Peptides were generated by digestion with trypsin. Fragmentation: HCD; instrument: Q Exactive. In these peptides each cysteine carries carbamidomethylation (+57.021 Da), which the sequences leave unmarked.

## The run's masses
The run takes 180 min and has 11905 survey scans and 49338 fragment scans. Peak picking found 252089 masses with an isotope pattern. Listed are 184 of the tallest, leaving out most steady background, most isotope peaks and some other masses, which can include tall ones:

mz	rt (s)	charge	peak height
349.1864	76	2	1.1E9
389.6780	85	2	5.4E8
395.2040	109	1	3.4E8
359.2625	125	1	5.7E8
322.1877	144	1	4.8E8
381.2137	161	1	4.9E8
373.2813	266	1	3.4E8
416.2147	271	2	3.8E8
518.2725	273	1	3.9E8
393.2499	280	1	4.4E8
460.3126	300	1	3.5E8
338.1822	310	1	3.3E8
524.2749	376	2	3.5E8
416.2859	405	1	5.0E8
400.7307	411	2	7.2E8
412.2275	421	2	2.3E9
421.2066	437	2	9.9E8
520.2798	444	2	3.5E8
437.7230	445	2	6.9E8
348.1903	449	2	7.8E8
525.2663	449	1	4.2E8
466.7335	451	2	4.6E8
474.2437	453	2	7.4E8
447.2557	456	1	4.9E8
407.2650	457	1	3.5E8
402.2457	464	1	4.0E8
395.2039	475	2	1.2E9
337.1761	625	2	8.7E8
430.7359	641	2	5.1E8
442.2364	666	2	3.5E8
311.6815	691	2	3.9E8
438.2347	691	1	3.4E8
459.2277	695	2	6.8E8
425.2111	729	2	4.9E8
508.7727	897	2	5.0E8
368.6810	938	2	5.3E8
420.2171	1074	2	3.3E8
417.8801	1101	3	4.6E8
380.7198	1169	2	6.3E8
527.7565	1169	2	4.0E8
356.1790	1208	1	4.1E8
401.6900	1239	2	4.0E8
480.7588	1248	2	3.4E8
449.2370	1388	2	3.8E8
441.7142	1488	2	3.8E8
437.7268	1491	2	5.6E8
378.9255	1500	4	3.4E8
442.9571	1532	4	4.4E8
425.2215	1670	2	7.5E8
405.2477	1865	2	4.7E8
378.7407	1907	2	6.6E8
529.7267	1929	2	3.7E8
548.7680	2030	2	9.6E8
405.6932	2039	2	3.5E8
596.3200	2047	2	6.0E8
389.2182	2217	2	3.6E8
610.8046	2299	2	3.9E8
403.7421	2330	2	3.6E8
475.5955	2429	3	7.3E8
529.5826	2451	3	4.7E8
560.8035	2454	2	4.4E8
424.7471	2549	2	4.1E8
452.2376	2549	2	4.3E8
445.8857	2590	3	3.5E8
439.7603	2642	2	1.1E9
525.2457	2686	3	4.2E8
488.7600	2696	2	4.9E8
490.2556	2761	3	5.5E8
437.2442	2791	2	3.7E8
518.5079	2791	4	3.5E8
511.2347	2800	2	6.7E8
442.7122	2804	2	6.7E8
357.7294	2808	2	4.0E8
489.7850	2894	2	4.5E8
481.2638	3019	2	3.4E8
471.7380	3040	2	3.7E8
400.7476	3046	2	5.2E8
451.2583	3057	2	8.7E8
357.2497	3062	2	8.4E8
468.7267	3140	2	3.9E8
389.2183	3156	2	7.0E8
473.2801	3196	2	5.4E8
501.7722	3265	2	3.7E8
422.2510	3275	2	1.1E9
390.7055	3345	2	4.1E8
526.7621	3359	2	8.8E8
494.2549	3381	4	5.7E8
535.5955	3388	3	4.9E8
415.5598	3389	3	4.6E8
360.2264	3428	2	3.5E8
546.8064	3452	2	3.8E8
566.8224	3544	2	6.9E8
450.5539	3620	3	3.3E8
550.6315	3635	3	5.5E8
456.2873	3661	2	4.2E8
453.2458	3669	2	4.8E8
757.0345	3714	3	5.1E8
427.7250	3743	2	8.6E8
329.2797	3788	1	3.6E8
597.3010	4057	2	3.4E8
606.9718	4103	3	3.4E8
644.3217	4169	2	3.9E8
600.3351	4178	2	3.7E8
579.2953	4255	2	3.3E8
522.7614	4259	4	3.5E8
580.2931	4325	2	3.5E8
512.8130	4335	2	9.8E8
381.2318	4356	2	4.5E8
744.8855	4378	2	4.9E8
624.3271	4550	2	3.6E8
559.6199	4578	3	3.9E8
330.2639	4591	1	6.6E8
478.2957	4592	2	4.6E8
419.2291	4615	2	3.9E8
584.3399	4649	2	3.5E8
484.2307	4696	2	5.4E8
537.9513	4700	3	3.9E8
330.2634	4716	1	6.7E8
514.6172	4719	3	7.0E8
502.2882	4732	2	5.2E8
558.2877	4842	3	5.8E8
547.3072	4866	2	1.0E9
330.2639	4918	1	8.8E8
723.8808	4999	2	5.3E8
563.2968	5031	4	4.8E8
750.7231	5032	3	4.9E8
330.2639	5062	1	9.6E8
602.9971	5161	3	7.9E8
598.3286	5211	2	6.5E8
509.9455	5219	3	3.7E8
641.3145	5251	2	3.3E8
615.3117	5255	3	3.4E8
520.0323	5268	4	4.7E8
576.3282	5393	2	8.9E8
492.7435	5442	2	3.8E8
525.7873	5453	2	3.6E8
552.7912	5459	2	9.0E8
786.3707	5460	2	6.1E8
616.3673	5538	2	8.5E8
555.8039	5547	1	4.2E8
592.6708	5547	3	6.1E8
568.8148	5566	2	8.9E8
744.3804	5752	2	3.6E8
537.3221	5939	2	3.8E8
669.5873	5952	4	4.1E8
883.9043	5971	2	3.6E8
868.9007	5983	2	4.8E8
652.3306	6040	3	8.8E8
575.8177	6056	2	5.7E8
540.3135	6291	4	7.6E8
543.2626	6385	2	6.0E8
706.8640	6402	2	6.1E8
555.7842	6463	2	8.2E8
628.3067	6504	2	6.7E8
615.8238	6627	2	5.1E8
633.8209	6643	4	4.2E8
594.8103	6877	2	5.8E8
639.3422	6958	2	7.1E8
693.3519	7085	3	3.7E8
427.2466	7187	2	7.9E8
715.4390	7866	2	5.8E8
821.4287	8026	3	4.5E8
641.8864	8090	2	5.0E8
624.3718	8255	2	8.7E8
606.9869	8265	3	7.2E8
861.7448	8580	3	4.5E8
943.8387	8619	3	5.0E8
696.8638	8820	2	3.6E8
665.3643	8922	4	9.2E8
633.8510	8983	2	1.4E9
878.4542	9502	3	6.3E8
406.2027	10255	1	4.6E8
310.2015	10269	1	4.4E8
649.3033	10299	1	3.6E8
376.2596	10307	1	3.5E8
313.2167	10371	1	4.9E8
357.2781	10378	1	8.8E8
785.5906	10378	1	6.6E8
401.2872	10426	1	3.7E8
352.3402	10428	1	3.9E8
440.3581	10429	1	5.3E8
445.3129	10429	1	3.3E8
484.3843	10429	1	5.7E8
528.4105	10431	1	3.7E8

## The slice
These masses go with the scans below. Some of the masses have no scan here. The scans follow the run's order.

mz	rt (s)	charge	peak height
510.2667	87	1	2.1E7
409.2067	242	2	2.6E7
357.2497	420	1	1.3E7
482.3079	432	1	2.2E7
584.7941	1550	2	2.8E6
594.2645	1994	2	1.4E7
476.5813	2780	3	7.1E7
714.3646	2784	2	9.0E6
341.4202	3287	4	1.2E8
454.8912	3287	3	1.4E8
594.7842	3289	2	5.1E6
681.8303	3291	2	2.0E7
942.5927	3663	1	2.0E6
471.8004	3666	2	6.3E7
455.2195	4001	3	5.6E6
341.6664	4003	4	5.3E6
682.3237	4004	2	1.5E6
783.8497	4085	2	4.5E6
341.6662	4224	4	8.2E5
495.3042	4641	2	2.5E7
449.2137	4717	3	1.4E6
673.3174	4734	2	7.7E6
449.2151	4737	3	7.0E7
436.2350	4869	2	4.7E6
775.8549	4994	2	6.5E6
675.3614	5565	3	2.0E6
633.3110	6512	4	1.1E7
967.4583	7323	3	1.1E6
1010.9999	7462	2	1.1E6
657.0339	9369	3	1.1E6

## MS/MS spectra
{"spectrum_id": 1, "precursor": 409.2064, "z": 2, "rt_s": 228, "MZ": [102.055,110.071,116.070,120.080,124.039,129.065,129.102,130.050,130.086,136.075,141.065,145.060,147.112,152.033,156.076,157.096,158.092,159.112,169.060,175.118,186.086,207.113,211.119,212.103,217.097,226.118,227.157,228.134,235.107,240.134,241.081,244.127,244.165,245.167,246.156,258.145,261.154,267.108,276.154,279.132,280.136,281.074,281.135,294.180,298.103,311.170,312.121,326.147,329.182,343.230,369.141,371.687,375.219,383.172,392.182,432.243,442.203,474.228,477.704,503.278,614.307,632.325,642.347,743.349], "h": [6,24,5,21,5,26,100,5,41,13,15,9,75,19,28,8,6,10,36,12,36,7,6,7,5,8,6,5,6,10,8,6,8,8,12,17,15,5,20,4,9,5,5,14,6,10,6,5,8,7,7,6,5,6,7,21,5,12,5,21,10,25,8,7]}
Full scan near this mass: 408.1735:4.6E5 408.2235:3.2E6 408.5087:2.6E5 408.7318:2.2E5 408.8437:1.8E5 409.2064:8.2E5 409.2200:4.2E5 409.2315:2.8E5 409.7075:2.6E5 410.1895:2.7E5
Best candidate: GQEAGVEK
Certainty: high, 98%
Peaks accounted for: 102.055 imm. E | 129.102 y1-H2O | 130.086 y1-NH3 | 147.112 y1 | 158.092 a2 | 169.060 b2-NH3 | 186.086 b2 | 228.134 int(AGV) | 258.145 y2-H2O | 276.154 y2 | 298.103 b3-NH3 | 369.141 b4-NH3 | 371.687 y7-H2O²⁺ | 375.219 y3 | 432.243 y4 | 503.278 y5 | 614.307 y6-H2O | 632.325 y6 | 743.349 y7-NH3

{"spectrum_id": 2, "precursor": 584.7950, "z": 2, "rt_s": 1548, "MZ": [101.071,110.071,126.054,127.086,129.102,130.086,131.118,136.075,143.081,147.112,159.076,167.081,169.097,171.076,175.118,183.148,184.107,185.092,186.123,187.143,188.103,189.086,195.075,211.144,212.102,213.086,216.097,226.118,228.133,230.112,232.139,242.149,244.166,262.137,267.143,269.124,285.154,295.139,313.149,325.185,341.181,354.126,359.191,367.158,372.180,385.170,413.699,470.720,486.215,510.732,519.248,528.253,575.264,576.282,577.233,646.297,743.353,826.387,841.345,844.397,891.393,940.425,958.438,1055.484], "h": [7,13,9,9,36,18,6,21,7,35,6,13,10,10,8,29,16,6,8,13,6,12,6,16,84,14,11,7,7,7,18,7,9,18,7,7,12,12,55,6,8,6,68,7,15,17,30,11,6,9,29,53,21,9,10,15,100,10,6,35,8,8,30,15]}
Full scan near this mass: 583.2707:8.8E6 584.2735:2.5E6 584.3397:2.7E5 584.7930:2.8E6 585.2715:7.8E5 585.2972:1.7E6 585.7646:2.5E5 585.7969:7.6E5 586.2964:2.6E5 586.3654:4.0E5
Best candidate: IPNTPASEPDK
Certainty: high, 99%
Peaks accounted for: 129.102 y1-H2O | 130.086 y1-NH3 | 147.112 y1 | 159.076 int(AS) | 169.097 int(PA) | 183.148 a2 | 184.107 int(PN-CO) | 185.092 int(PD-CO) | 188.103 int(NT-CO) | 211.144 b2 | 212.102 int(PN) | 213.086 int(PD) | 216.097 int(NT) | 262.137 y2 | 295.139 int(PNT-H2O) | 313.149 int(PNT) | 325.185 b3 | 341.181 y3-H2O | 359.191 y3 | 372.180 y7²⁺ | 385.170 int(PASE) | 413.699 y8-H2O²⁺ | 470.720 y9-H2O²⁺ | 519.248 y10-H2O²⁺ | 528.253 y10²⁺ | 575.264 y5 | 576.282 precursor-NH3²⁺ | 646.297 y6 | 743.353 y7 | 826.387 y8-H2O | 844.397 y8 | 940.425 y9-H2O | 958.438 y9 | 1055.484 y10

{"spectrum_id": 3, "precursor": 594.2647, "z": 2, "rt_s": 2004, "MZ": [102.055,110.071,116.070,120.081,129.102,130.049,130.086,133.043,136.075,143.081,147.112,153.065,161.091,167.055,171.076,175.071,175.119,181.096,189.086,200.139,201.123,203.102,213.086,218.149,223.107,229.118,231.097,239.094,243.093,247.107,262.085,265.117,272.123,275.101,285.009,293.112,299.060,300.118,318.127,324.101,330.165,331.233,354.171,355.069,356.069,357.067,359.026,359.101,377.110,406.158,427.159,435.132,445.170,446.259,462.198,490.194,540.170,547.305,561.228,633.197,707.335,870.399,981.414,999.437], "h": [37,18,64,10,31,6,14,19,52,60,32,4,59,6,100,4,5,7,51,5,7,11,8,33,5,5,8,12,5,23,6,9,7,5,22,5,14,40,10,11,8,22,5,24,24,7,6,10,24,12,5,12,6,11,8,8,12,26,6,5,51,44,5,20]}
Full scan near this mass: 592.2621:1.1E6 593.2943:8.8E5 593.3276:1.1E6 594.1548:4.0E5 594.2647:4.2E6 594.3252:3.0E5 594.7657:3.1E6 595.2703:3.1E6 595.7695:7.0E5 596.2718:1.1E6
Best candidate: STEYCTDIAK
Certainty: high, 99%
Peaks accounted for: 102.055 imm. E | 129.102 y1-H2O | 130.086 y1-NH3 | 133.043 imm. C(cam) | 136.075 imm. Y | 147.112 y1 | 161.091 a2 | 171.076 b2-H2O | 189.086 b2 | 200.139 y2-H2O | 201.123 y2-NH3 | 203.102 int(TE-CO) | 213.086 int(TE-H2O) | 218.149 y2 | 229.118 int(DI) | 231.097 int(TE) | 262.085 int(CT) | 265.117 int(EY-CO) | 275.101 int(EY-H2O) | 293.112 int(EY) | 300.118 b3-H2O | 318.127 b3 | 324.101 int(YC) | 330.165 int(TDI) | 331.233 y3 | 354.171 y6²⁺ | 359.101 int(CTD-H2O) | 377.110 int(CTD) | 446.259 y4 | 490.194 int(CTDI) | 540.170 int(YCTD) | 547.305 y5 | 707.335 y6 | 870.399 y7 | 999.437 y8

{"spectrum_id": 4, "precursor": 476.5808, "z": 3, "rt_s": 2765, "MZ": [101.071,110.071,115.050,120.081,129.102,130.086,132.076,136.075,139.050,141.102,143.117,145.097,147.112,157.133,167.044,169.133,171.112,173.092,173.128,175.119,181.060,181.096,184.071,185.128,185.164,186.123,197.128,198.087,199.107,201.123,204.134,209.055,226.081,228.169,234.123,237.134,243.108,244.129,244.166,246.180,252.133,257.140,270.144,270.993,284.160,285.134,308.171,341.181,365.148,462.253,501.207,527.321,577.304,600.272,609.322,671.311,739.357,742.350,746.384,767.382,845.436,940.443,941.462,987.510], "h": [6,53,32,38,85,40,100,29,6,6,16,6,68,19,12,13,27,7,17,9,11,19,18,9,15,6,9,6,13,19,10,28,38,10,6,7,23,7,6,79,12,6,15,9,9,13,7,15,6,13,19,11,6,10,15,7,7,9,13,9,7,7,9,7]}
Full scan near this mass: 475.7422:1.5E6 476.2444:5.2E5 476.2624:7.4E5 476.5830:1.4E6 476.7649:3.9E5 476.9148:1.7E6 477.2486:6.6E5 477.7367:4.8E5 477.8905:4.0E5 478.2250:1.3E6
Best candidate: NQPTAAVHFTDVK
Certainty: high, 99%
Peaks accounted for: 101.071 imm. Q | 110.071 imm. H | 120.081 imm. F | 129.102 y1-H2O | 130.086 y1-NH3 | 147.112 y1 | 226.081 b2-NH3 | 228.169 y2-H2O | 243.108 b2 | 244.129 int(TAA) | 246.180 y2 | 252.133 int(PTA-H2O) | 270.144 int(PTA) | 308.171 int(AVH) | 341.181 int(PTAA) | 462.253 y4 | 501.207 int(HFTD) | 577.304 int(PTAAVH) | 609.322 y5 | 746.384 y6 | 987.510 y9

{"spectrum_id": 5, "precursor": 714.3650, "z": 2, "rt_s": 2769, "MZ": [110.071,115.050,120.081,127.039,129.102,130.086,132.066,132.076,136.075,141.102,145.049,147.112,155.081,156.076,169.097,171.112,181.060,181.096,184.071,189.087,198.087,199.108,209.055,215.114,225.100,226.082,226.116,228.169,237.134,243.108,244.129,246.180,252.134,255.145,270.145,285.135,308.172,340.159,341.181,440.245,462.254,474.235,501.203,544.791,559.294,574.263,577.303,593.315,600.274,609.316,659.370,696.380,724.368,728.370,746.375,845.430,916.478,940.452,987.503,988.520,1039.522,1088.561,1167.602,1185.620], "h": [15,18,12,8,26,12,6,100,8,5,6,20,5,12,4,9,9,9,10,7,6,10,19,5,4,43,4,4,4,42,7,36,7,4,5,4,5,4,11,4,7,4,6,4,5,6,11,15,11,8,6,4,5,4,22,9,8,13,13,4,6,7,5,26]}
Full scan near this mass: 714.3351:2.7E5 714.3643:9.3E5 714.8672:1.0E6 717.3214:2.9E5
The same neutral mass as scan 4, at another charge and at about the same time. Recurring here: that scan's b2, y1, y2, y4, y5 and y6.
Best candidate: NQPTAAVHFTDVK
Certainty: high, 99%
Peaks accounted for: 110.071 imm. H | 120.081 imm. F | 129.102 y1-H2O | 130.086 y1-NH3 | 147.112 y1 | 171.112 int(AV) | 181.096 int(PT-H2O) | 199.108 int(PT) | 215.114 a2 | 225.100 b2-H2O | 226.082 b2-NH3 | 226.116 int(QP) | 228.169 y2-H2O | 237.134 int(VH) | 243.108 b2 | 244.129 int(TAA) | 246.180 y2 | 252.134 int(PTA-H2O) | 270.145 int(PTA) | 285.135 int(HF) | 308.172 int(AVH) | 340.159 b3 | 341.181 int(PTAA) | 440.245 int(PTAAV) | 462.254 y4 | 501.203 int(HFTD) | 544.791 y10²⁺ | 577.303 int(PTAAVH) | 593.315 y11²⁺ | 609.316 y5 | 728.370 y6-H2O | 746.375 y6 | 916.478 y8 | 1088.561 y10 | 1167.602 y11-H2O | 1185.620 y11

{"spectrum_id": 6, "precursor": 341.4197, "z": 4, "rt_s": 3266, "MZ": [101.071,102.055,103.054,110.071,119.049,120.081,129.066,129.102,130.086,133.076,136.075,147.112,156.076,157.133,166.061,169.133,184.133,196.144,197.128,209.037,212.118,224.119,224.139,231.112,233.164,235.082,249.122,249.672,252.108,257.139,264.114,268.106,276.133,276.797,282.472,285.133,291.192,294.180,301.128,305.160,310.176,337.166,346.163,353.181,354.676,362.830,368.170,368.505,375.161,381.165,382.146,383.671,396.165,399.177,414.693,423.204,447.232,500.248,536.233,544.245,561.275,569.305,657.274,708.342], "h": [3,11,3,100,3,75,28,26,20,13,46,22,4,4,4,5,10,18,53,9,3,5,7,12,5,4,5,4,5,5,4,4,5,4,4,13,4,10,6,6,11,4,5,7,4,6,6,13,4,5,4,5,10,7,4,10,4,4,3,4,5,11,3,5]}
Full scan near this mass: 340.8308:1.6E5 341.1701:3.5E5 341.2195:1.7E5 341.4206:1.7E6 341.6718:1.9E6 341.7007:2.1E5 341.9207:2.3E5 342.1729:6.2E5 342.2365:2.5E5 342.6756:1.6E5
Best candidate: QIEFHFNHYK
Certainty: high, 99%
Peaks accounted for: 101.071 a1 | 102.055 imm. E | 110.071 imm. H | 120.081 imm. F | 129.102 y1-H2O | 130.086 y1-NH3 | 136.075 imm. Y | 147.112 y1 | 224.119 y3²⁺ | 224.139 b2-H2O | 252.108 int(NH) | 257.139 int(FH-CO) | 282.472 y6³⁺ | 285.133 int(FH) | 301.128 int(HY) | 310.176 y2 | 337.166 precursor-NH3⁴⁺ | 346.163 y5-NH3²⁺ | 353.181 b3-H2O | 354.676 y5²⁺ | 399.177 int(HFN) | 414.693 y6-NH3²⁺ | 423.204 y6²⁺ | 447.232 y3 | 500.248 b4-H2O | 536.233 int(HFNH) | 544.245 y4-NH3 | 561.275 y4 | 708.342 y5

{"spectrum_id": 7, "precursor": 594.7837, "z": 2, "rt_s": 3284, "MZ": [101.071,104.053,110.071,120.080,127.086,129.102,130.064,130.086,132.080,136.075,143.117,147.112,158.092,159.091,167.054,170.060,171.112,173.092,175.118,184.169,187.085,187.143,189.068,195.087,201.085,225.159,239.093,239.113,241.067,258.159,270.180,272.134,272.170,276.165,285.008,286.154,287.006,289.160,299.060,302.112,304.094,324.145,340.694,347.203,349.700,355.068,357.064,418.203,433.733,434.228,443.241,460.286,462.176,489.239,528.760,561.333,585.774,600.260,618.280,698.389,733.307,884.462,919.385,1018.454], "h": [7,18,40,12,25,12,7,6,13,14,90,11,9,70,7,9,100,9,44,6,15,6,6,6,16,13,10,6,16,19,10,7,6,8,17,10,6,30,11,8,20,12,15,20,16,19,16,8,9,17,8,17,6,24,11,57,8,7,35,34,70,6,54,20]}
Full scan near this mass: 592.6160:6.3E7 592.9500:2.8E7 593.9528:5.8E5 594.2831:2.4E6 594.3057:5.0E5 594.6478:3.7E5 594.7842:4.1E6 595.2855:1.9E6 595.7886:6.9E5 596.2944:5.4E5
Best candidate: AVVWDEAENR
Certainty: high, 99%
Peaks accounted for: 143.117 a2 | 158.092 y1-NH3 | 159.091 imm. W | 171.112 b2 | 173.092 int(EA-CO) | 175.118 y1 | 201.085 int(EA) | 258.159 int(VW-CO) | 270.180 b3 | 272.134 y2-NH3 | 286.154 int(VW) | 289.160 y2 | 302.112 int(WD) | 418.203 y3 | 489.239 y4 | 585.774 precursor-H2O²⁺ | 618.280 y5 | 733.307 y6 | 919.385 y7 | 1018.454 y8

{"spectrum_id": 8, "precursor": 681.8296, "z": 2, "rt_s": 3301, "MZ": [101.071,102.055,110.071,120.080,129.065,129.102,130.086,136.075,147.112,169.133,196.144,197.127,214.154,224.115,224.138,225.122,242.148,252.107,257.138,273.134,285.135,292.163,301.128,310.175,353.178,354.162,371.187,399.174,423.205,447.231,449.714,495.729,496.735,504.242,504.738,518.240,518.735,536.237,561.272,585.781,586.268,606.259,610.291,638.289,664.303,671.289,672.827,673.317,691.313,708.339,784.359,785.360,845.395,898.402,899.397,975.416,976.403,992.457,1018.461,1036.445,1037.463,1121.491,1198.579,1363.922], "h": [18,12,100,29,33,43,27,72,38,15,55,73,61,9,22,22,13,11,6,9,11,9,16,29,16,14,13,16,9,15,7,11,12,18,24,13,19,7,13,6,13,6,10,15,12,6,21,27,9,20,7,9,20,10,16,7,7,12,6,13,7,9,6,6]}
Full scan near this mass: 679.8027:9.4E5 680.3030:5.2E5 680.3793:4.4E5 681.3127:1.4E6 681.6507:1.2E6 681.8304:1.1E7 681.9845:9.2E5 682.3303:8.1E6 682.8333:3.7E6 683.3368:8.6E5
The same neutral mass as scan 6, in a different charge state. Recurring here: scan 6's y1, y2, y3, y4, y5 and y6²⁺.
Best candidate: QIEFHFNHYK
Certainty: high, 99%
Peaks accounted for: 101.071 a1 | 102.055 imm. E | 110.071 imm. H | 120.080 imm. F | 129.102 y1-H2O | 130.086 y1-NH3 | 136.075 imm. Y | 147.112 y1 | 214.154 a2 | 224.138 b2-H2O | 225.122 b2-NH3 | 242.148 b2 | 252.107 int(NH) | 273.134 int(HY-CO) | 292.163 y2-H2O | 301.128 int(HY) | 310.175 y2 | 353.178 b3-H2O | 354.162 b3-NH3 | 371.187 b3 | 399.174 int(HFN) | 423.205 y6²⁺ | 447.231 y3 | 449.714 b7-H2O²⁺ | 496.735 y7²⁺ | 518.240 b8-H2O²⁺ | 518.735 b8-NH3²⁺ | 561.272 y4 | 638.289 b5-NH3 | 672.827 precursor-H2O²⁺ | 673.317 precursor-NH3²⁺ | 691.313 y5-NH3 | 708.339 y5 | 784.359 b6-H2O | 785.360 b6-NH3 | 845.395 y6 | 898.402 b7-H2O | 899.397 b7-NH3 | 992.457 y7 | 1036.445 b8-NH3 | 1121.491 y8

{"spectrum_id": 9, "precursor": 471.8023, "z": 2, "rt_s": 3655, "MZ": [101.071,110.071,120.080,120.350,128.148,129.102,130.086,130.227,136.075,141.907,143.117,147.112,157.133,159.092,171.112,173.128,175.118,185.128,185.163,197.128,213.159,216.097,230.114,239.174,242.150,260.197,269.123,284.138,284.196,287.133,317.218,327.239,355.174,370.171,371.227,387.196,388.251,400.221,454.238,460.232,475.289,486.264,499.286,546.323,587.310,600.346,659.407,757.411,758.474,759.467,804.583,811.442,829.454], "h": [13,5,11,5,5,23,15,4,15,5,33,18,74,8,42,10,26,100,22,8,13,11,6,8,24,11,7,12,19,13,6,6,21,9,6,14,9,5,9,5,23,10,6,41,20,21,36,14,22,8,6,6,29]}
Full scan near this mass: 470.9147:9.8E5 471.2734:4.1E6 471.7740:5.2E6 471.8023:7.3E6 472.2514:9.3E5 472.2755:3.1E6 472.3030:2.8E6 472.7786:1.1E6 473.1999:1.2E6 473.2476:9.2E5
Best candidate: LAVLASQLK
Certainty: high, 99%
Peaks accounted for: 101.071 imm. Q | 129.102 y1-H2O | 130.086 y1-NH3 | 147.112 y1 | 157.133 a2 | 185.128 b2 | 185.163 int(VL-CO) | 213.159 int(VL) | 216.097 int(SQ) | 260.197 y2 | 269.123 int(ASQ-H2O) | 284.196 b3 | 287.133 int(ASQ) | 371.227 y3-NH3 | 388.251 y3 | 400.221 int(LASQ) | 475.289 y4 | 546.323 y5 | 659.407 y6 | 758.474 y7
Probably co-isolated: IGATPWAVK (2+, m/z 471.77): 171.112 b2 | 242.150 b3 | 317.218 y3 | 600.346 y5 | 829.454 y8

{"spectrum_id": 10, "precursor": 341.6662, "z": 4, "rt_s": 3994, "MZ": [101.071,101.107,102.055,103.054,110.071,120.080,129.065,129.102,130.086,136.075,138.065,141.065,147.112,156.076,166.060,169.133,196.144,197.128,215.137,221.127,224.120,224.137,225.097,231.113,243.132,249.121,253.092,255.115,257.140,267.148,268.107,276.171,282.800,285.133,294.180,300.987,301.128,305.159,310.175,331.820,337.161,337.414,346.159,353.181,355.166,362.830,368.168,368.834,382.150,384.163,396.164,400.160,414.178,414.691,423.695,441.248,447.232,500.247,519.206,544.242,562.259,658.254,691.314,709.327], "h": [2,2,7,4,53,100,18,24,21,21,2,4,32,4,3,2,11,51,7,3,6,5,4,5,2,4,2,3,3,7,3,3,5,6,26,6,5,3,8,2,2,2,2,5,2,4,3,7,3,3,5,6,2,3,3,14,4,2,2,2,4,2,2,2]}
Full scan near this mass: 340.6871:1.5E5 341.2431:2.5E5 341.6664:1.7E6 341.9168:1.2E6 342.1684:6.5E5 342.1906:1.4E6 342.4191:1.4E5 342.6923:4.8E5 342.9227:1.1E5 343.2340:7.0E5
Against scan 6, this peptide measures about 0.99 Da heavier. Shared peaks include that scan's y1, y2, y3 and y3²⁺. Shifted by that mass, divided by the ion's charge: scan 6's y4 to 562.259, y5 to 709.327, y5²⁺ to 355.166, y6²⁺ to 423.695, y6³⁺ to 282.800.
Best candidate: QIEFHFN[+0.9840]HYK
Certainty: high, 99%
Peaks accounted for: 101.071 a1 | 101.107 imm. K | 102.055 imm. E | 110.071 imm. H | 120.080 imm. F | 129.102 y1-H2O | 130.086 y1-NH3 | 136.075 imm. Y | 147.112 y1 | 215.137 int(IE-CO) | 224.120 y3²⁺ | 224.137 b2-H2O | 225.097 int(N[+0.9840]H-CO) | 243.132 int(IE) | 253.092 int(N[+0.9840]H) | 257.140 int(FH-CO) | 282.800 y6³⁺ | 285.133 int(FH) | 301.128 int(HY) | 310.175 y2 | 331.820 y7³⁺ | 337.161 precursor-H2O⁴⁺ | 337.414 precursor-H2O⁴⁺ 13C | 353.181 b3-H2O | 355.166 y5²⁺ | 396.164 int(EFH-H2O) | 400.160 int(HFN[+0.9840]) | 414.178 int(EFH) | 423.695 y6²⁺ | 447.232 y3 | 500.247 b4-H2O | 562.259 y4 | 709.327 y5

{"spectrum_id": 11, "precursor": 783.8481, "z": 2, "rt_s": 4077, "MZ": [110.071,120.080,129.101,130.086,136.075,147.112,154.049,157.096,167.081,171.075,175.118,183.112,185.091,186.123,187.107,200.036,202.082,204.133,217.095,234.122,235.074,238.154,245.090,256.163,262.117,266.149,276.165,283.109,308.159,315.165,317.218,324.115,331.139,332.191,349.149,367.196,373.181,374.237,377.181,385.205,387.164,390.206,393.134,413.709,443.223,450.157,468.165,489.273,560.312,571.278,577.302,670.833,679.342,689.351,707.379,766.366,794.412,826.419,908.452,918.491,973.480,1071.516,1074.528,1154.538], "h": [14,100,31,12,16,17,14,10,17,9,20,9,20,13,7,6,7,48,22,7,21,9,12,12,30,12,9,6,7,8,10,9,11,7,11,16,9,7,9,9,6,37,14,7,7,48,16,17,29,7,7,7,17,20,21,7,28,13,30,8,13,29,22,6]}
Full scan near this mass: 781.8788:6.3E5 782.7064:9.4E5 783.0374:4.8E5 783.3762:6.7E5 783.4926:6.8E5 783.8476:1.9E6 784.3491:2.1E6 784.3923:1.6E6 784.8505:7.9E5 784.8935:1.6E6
Best candidate: FNSM[+15.9949]YNSFAVNTR
Certainty: high, 99%
Peaks accounted for: 120.080 imm. F | 136.075 imm. Y | 175.118 y1 | 234.122 a2 | 245.090 b2-NH3 | 262.117 b2 | 276.165 y2 | 315.165 int(VNT) | 331.139 b3-H2O | 349.149 b3 | 373.181 y3-NH3 | 390.206 y3 | 489.273 y4 | 560.312 y5 | 707.379 y6 | 794.412 y7 | 908.452 y8 | 1071.516 y9

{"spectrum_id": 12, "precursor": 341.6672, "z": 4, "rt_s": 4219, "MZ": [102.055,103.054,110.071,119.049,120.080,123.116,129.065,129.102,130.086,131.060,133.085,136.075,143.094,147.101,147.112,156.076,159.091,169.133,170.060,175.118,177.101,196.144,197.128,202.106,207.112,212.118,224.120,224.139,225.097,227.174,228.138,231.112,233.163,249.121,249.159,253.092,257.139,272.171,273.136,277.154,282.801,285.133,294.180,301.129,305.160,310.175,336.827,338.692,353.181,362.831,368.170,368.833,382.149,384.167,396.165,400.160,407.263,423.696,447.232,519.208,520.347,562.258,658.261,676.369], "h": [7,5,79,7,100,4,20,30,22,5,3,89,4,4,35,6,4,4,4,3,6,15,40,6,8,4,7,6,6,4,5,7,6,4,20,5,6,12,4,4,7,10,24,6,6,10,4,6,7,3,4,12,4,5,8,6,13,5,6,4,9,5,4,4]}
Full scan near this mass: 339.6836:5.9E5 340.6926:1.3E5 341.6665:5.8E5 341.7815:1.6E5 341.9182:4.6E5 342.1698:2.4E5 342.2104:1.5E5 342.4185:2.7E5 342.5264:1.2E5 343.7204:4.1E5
The same precursor as scan 10, but 4 min later. Recurring here: scan 10's y1, y2, y3, y3²⁺, y4, y6²⁺ and y6³⁺.
Best candidate: QIEFHFN[+0.9840]HYK
Certainty: high, 98%
Peaks accounted for: 102.055 imm. E | 110.071 imm. H | 120.080 imm. F | 129.102 y1-H2O | 130.086 y1-NH3 | 136.075 imm. Y | 147.112 y1 | 224.120 y3²⁺ | 224.139 b2-H2O | 225.097 int(N[+0.9840]H-CO) | 253.092 int(N[+0.9840]H) | 257.139 int(FH-CO) | 282.801 y6³⁺ | 285.133 int(FH) | 301.129 int(HY) | 310.175 y2 | 353.181 b3-H2O | 400.160 int(HFN[+0.9840]) | 423.696 y6²⁺ | 447.232 y3 | 562.258 y4

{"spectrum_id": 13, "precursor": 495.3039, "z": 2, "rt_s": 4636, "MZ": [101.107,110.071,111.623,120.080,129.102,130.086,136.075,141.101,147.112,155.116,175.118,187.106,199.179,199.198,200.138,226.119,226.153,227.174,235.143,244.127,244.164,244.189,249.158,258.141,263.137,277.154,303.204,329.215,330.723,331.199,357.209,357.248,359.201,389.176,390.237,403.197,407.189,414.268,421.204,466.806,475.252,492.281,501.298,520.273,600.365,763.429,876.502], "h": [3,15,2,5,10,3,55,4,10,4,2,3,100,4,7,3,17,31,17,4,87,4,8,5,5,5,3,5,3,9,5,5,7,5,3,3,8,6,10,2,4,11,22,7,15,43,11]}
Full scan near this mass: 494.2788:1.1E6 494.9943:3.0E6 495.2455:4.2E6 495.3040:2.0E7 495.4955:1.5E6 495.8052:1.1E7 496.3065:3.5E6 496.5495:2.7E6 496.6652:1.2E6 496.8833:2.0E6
Best candidate: ILYVSGLPK
Certainty: high, 99%
Peaks accounted for: 101.107 imm. K | 129.102 y1-H2O | 130.086 y1-NH3 | 136.075 imm. Y | 147.112 y1 | 187.106 int(VS) | 199.179 a2 | 226.119 int(VSG-H2O) | 226.153 y2-H2O | 227.174 b2 | 235.143 int(YV-CO) | 244.127 int(VSG) | 244.164 y2 | 249.158 int(LY-CO) | 258.141 int(SGL) | 263.137 int(YV) | 277.154 int(LY) | 357.209 int(VSGL) | 357.248 y3 | 390.237 b3 | 407.189 int(YVSG) | 414.268 y4 | 501.298 y5 | 600.365 y6 | 763.429 y7 | 876.502 y8

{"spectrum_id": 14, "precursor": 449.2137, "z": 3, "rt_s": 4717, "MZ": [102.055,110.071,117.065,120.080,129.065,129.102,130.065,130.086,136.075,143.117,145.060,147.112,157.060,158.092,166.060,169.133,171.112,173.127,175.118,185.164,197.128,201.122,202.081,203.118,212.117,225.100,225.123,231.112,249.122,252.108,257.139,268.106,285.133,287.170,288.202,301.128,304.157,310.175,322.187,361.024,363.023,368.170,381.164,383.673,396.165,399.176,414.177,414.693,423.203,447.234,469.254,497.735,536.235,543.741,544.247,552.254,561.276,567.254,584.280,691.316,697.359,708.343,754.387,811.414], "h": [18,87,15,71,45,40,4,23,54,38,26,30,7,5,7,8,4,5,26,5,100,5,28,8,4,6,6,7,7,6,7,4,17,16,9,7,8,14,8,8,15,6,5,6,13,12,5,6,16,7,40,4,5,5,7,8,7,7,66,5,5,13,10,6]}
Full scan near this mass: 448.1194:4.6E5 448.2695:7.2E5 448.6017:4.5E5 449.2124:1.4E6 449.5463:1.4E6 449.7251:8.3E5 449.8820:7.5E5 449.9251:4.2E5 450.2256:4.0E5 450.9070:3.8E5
Against scan 8, the neutral mass is about 17.03 Da lighter. Recurring here: scan 8's y1, y2, y3, y4, y5 and y6²⁺. Shifted by that mass: scan 8's b2 to 225.123.
Best candidate: [-17.0265]-QIEFHFNHYK
Certainty: high, 99%
Peaks accounted for: 102.055 imm. E | 110.071 imm. H | 120.080 imm. F | 129.102 y1-H2O | 130.086 y1-NH3 | 136.075 imm. Y | 147.112 y1 | 197.128 a2 | 225.123 b2 | 252.108 int(NH) | 257.139 int(FH-CO) | 285.133 int(FH) | 301.128 int(HY) | 310.175 y2 | 396.165 int(EFH-H2O) | 399.176 int(HFN) | 414.177 int(EFH) | 414.693 y6-NH3²⁺ | 423.203 y6²⁺ | 447.234 y3 | 536.235 int(HFNH) | 544.247 y4-NH3 | 552.254 y8-H2O²⁺ | 561.276 y4 | 691.316 y5-NH3 | 708.343 y5

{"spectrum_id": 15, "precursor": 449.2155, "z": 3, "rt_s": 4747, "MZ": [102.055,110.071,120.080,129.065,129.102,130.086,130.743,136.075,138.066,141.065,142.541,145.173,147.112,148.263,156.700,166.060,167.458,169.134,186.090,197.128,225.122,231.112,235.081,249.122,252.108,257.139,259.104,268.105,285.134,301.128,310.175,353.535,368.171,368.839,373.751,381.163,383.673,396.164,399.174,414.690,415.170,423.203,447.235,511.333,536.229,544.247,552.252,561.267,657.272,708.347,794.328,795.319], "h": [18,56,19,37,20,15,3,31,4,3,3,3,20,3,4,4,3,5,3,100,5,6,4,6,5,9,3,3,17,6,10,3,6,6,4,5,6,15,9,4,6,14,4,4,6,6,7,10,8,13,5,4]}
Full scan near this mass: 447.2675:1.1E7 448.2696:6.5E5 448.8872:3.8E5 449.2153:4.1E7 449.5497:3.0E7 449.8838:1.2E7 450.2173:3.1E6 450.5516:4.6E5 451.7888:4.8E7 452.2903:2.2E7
Same precursor as scan 14. Recurring here: that scan's b2, y1, y2, y3, y4, y5 and y6²⁺.
Best candidate: [-17.0265]-QIEFHFNHYK
Certainty: high, 99%
Peaks accounted for: 102.055 imm. E | 110.071 imm. H | 120.080 imm. F | 129.102 y1-H2O | 130.086 y1-NH3 | 136.075 imm. Y | 147.112 y1 | 197.128 a2 | 225.122 b2 | 252.108 int(NH) | 257.139 int(FH-CO) | 285.134 int(FH) | 301.128 int(HY) | 310.175 y2 | 399.174 int(HFN) | 414.690 y6-NH3²⁺ | 415.170 int(NHY) | 423.203 y6²⁺ | 447.235 y3 | 544.247 y4-NH3 | 552.252 y8-H2O²⁺ | 561.267 y4 | 708.347 y5

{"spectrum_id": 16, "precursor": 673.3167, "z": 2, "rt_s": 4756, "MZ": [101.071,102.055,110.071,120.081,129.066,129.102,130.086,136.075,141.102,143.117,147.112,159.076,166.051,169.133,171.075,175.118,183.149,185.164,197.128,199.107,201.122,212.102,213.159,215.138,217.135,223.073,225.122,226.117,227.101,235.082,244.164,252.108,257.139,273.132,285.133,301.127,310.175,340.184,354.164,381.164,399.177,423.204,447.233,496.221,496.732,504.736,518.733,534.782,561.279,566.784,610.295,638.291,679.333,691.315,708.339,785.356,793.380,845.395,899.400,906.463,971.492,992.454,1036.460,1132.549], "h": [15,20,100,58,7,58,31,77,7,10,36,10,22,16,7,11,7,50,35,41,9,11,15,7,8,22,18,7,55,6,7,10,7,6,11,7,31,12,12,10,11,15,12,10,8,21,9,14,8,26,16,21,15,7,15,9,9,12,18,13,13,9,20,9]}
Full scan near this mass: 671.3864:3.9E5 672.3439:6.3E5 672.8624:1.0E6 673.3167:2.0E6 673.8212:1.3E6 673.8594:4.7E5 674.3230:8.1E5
The same neutral mass as scan 14, at another charge. Shared peaks include scan 14's b2, y1, y2, y3, y4, y5 and y6²⁺.
Best candidate: [-17.0265]-QIEFHFNHYK
Certainty: high, 99%
Peaks accounted for: 101.071 imm. Q | 102.055 imm. E | 110.071 imm. H | 120.081 imm. F | 129.102 y1-H2O | 130.086 y1-NH3 | 136.075 imm. Y | 147.112 y1 | 197.128 a2 | 225.122 b2 | 252.108 int(NH) | 257.139 int(FH-CO) | 273.132 int(HY-CO) | 285.133 int(FH) | 301.127 int(HY) | 310.175 y2 | 354.164 b3 | 399.177 int(HFN) | 423.204 y6²⁺ | 447.233 y3 | 496.732 y7²⁺ | 518.733 b8²⁺ | 561.279 y4 | 610.295 a5 | 638.291 b5 | 691.315 y5-NH3 | 708.339 y5 | 785.356 b6 | 845.395 y6 | 899.400 b7 | 1036.460 b8

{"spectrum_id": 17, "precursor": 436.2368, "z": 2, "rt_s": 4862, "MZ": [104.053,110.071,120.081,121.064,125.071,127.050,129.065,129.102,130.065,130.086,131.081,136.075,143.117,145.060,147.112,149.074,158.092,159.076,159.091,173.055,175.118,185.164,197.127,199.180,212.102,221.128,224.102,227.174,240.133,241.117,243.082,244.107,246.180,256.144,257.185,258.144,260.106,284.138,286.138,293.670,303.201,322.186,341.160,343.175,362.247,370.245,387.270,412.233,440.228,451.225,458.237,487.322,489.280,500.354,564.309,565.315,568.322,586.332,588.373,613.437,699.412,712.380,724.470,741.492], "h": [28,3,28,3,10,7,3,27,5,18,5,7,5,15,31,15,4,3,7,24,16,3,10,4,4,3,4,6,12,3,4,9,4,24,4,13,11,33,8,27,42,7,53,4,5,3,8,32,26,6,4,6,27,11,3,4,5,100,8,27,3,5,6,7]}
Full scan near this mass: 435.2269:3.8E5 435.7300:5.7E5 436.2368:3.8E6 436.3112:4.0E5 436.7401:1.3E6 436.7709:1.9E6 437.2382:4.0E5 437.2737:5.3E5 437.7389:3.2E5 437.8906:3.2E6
Best candidate: DGLPWGVK
Certainty: high, 99%
Peaks accounted for: 129.102 y1-H2O | 130.086 y1-NH3 | 145.060 a2 | 147.112 y1 | 159.091 imm. W | 173.055 b2 | 246.180 y2 | 258.144 a3 | 286.138 b3 | 293.670 y5²⁺ | 303.201 y3 | 341.160 int(PWG) | 343.175 int(WGV) | 440.228 int(PWGV) | 489.280 y4 | 586.332 y5 | 699.412 y6

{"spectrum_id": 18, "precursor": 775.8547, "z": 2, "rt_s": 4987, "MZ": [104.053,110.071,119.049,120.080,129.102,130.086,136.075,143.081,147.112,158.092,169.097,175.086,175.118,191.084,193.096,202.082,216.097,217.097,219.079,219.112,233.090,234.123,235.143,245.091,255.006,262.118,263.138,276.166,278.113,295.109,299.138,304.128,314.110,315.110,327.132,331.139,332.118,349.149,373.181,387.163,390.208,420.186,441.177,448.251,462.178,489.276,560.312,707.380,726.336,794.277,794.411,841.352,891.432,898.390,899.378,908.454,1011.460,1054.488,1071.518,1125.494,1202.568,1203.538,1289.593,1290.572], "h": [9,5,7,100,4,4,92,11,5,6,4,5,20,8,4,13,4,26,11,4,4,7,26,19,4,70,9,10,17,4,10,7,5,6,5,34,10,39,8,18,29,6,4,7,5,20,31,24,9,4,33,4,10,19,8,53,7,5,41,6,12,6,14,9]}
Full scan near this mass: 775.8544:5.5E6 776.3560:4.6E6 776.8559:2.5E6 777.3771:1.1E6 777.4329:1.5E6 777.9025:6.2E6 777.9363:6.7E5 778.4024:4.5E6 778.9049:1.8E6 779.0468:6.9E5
Compared with scan 11, this peptide measures about 15.99 Da lighter. The peaks in common include that scan's y2, y3, y4, y5, y6, y7, y8 and y9.
Best candidate: FNSMYNSFAVNTR
Certainty: high, 99%
Peaks accounted for: 104.053 imm. M | 120.080 imm. F | 136.075 imm. Y | 158.092 y1-NH3 | 175.118 y1 | 191.084 int(SM-CO) | 202.082 int(NS) | 216.097 int(NT) | 219.079 int(SM) | 219.112 int(FA) | 234.123 a2 | 245.091 b2-NH3 | 262.118 b2 | 276.166 y2 | 278.113 int(YN) | 295.109 int(MY) | 331.139 b3-H2O | 349.149 b3 | 373.181 y3-NH3 | 390.208 y3 | 420.186 int(NSFA) | 462.178 b4-H2O | 489.276 y4 | 560.312 y5 | 707.380 y6 | 794.411 y7 | 891.432 y8-NH3 | 908.454 y8 | 1054.488 y9-NH3 | 1071.518 y9 | 1289.593 y11

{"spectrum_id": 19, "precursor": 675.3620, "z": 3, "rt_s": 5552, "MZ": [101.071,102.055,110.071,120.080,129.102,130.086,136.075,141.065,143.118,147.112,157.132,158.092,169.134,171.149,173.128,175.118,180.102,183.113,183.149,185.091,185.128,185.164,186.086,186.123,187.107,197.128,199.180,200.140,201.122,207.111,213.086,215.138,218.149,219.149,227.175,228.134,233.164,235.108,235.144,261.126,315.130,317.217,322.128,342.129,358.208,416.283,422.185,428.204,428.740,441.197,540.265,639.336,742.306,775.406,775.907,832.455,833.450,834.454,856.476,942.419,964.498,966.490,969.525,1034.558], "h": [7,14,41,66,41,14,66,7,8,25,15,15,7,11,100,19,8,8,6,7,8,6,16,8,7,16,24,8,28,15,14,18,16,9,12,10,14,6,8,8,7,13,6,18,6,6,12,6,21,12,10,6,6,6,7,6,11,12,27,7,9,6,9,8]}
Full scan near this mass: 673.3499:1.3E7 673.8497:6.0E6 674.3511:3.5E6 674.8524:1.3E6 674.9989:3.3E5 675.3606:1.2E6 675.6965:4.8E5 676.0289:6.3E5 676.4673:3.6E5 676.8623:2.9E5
Best candidate: SIM[+15.9949]QETHVLLPDEVVVAK
Certainty: fairly high, 90%
Peaks accounted for: 101.071 imm. Q | 102.055 imm. E | 110.071 imm. H | 129.102 y1-H2O | 130.086 y1-NH3 | 147.112 y1 | 173.128 a2 | 183.113 b2-H2O | 200.140 y2-H2O | 201.122 b2 | 218.149 y2 | 317.217 y3 | 342.129 int(PDE) | 416.283 y4 | 422.185 b7²⁺ | 428.740 y8²⁺ | 441.197 int(PDEV) | 540.265 int(PDEVV) | 639.336 int(PDEVVV) | 856.476 y8

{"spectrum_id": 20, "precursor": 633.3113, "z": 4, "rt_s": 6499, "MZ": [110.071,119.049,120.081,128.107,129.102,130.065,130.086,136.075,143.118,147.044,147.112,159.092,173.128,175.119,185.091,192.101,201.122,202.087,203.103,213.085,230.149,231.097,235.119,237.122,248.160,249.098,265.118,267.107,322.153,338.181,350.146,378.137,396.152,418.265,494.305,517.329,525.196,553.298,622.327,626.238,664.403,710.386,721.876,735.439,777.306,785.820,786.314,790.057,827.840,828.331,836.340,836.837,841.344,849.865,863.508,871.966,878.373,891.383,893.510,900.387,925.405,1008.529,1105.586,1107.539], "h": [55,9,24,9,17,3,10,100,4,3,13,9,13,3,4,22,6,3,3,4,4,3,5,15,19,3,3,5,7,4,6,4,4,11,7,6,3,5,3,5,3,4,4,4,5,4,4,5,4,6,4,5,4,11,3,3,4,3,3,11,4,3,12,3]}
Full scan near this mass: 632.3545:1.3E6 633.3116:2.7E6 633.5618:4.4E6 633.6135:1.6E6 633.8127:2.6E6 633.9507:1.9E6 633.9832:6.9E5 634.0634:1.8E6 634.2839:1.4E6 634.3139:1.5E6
Best candidate: YTEEHEWVSLHPDGTAFIGITK
Certainty: low, 60%
Peaks accounted for: 110.071 imm. H | 120.081 imm. F | 129.102 y1-H2O | 130.086 y1-NH3 | 136.075 imm. Y | 147.112 y1 | 159.092 imm. W | 185.091 int(PD-CO) | 201.122 y4-NH3²⁺ | 203.103 int(TE-CO) | 213.085 int(PD) | 230.149 y2-H2O | 231.097 int(TE) | 235.119 int(HP) | 237.122 a2 | 248.160 y2 | 249.098 int(EH-H2O) | 265.118 b2 | 267.107 int(EH) | 338.181 int(SLH) | 350.146 int(HPD) | 378.137 int(EEH-H2O) | 396.152 int(EEH) | 418.265 y4 | 525.196 int(EEHE) | 891.383 b15²⁺

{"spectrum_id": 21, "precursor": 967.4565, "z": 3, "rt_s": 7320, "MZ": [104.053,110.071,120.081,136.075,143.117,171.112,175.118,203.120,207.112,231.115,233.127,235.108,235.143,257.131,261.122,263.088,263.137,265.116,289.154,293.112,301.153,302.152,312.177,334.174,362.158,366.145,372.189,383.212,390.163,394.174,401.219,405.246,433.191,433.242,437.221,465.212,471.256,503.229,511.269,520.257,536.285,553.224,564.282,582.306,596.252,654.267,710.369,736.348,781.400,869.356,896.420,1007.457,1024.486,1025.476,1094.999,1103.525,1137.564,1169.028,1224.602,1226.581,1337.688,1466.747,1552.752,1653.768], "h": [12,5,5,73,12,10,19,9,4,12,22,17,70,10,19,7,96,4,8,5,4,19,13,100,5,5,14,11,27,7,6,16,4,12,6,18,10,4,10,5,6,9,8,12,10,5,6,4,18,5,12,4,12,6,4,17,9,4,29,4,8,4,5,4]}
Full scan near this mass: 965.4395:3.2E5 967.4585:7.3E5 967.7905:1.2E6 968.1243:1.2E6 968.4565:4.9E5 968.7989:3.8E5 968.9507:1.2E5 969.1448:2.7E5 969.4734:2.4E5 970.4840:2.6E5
Best candidate: VYAVMMPYEYTSQISLQDAQAQAHR
Certainty: high, 99%
Peaks accounted for: 104.053 imm. M | 110.071 imm. H | 136.075 imm. Y | 143.117 int(AV-CO) | 171.112 int(AV) | 175.118 y1 | 203.120 int(VM-CO) | 207.112 int(YA-CO) | 231.115 int(VM) | 233.127 int(PY-CO) | 235.108 int(YA) | 235.143 a2 | 261.122 int(PY) | 263.088 int(MM) | 263.137 b2 | 265.116 int(YT) | 293.112 int(YE) | 302.152 int(AVM) | 312.177 y2 | 334.174 b3 | 383.212 y3 | 390.163 int(PYE) | 405.246 a4 | 433.191 int(AVMM) | 433.242 b4 | 465.212 int(YAVM) | 511.269 y4 | 536.285 a5 | 553.224 int(PYEY) | 564.282 b5 | 582.306 y5 | 710.369 y6 | 781.400 y7 | 896.420 y8 | 1007.457 y9-NH3 | 1024.486 y9 | 1094.999 y19-NH3²⁺ | 1103.525 y19²⁺ | 1137.564 y10 | 1169.028 y20²⁺ | 1224.602 y11 | 1337.688 y12

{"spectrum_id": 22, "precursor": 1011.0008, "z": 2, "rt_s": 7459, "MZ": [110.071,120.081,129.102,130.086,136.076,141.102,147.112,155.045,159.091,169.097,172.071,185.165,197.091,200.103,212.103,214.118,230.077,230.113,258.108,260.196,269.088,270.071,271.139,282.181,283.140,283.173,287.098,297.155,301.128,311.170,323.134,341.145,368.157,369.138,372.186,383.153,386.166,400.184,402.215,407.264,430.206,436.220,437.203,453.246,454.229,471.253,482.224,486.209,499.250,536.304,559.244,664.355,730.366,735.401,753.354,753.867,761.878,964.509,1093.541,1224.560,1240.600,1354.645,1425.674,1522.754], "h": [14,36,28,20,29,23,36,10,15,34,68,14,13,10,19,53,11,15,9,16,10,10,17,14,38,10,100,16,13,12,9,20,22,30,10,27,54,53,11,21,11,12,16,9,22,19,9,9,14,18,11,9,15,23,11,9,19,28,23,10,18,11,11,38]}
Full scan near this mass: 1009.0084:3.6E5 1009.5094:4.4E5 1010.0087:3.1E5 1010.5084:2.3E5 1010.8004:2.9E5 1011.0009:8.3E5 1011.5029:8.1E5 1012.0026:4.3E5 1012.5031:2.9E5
Best candidate: VNGDLPANFETQAQEFIK
Certainty: high, 99%
Peaks accounted for: 120.081 imm. F | 129.102 y1-H2O | 130.086 y1-NH3 | 141.102 int(PA-CO) | 147.112 y1 | 169.097 int(PA) | 172.071 int(NG) | 197.091 b2-NH3 | 200.103 int(QA) | 212.103 int(TQ-H2O) | 214.118 b2 | 230.113 int(TQ) | 258.108 int(QE) | 260.196 y2 | 271.139 b3 | 282.181 int(LPA) | 283.140 int(PAN) | 287.098 int(NGD) | 368.157 b4-H2O | 369.138 b4-NH3 | 386.166 b4 | 400.184 int(NGDL) | 407.264 y3 | 430.206 int(PANF) | 471.253 a5 | 482.224 b5-NH3 | 499.250 b5 | 536.304 y4 | 735.401 y6 | 761.878 y13²⁺ | 964.509 y8 | 1093.541 y9 | 1522.754 y13

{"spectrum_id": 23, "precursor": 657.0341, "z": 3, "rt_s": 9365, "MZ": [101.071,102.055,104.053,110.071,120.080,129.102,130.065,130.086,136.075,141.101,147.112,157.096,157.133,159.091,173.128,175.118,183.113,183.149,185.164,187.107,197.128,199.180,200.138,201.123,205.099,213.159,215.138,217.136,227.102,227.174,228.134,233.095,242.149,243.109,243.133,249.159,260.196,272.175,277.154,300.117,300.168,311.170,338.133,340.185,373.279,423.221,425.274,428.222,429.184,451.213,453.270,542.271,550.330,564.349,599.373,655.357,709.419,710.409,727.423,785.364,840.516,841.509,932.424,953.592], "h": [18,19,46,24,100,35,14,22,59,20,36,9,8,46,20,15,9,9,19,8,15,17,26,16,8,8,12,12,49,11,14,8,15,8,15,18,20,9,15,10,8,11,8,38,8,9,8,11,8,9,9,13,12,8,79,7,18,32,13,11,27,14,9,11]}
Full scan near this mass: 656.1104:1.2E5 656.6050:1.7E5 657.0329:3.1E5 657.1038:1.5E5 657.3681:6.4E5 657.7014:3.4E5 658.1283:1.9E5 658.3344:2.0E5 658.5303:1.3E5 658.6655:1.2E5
Best candidate: LWQNLETMLIQPEIIK
Certainty: high, 99%
Peaks accounted for: 101.071 imm. Q | 102.055 imm. E | 104.053 imm. M | 129.102 y1-H2O | 130.086 y1-NH3 | 147.112 y1 | 159.091 imm. W | 260.196 y2 | 272.175 a2 | 300.168 b2 | 340.185 int(PEI) | 373.279 y3 | 428.222 b3 | 429.184 int(WQN) | 453.270 int(PEII) | 542.271 b4 | 599.373 y5 | 655.357 b5 | 709.419 y6-H2O | 710.409 y6-NH3 | 727.423 y6 | 840.516 y7 | 953.592 y8

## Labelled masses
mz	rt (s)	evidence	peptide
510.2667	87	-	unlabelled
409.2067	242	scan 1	GQEAGVEK
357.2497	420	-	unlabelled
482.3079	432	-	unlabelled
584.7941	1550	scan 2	IPNTPASEPDK
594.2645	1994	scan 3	STEYCTDIAK
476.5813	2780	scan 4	NQPTAAVHFTDVK
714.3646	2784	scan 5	NQPTAAVHFTDVK
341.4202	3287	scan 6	QIEFHFNHYK
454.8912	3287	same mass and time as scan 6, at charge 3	QIEFHFNHYK
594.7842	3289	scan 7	AVVWDEAENR
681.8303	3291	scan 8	QIEFHFNHYK
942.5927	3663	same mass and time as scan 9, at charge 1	LAVLASQLK
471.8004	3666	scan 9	LAVLASQLK
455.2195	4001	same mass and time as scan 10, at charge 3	QIEFHFN[+0.9840]HYK
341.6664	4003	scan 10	QIEFHFN[+0.9840]HYK
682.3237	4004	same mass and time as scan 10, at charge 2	QIEFHFN[+0.9840]HYK
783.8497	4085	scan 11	FNSM[+15.9949]YNSFAVNTR
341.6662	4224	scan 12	QIEFHFN[+0.9840]HYK
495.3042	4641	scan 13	ILYVSGLPK
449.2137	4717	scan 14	[-17.0265]-QIEFHFNHYK
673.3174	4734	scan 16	[-17.0265]-QIEFHFNHYK
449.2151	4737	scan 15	[-17.0265]-QIEFHFNHYK
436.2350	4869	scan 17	DGLPWGVK
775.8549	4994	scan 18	FNSMYNSFAVNTR
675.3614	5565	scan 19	SIM[+15.9949]QETHVLLPDEVVVAK
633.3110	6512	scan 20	YTEEHEWVSLHPDGTAFIGITK (uncertain)
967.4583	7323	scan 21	VYAVMMPYEYTSQISLQDAQAQAHR
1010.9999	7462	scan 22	VNGDLPANFETQAQEFIK
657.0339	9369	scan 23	LWQNLETMLIQPEIIK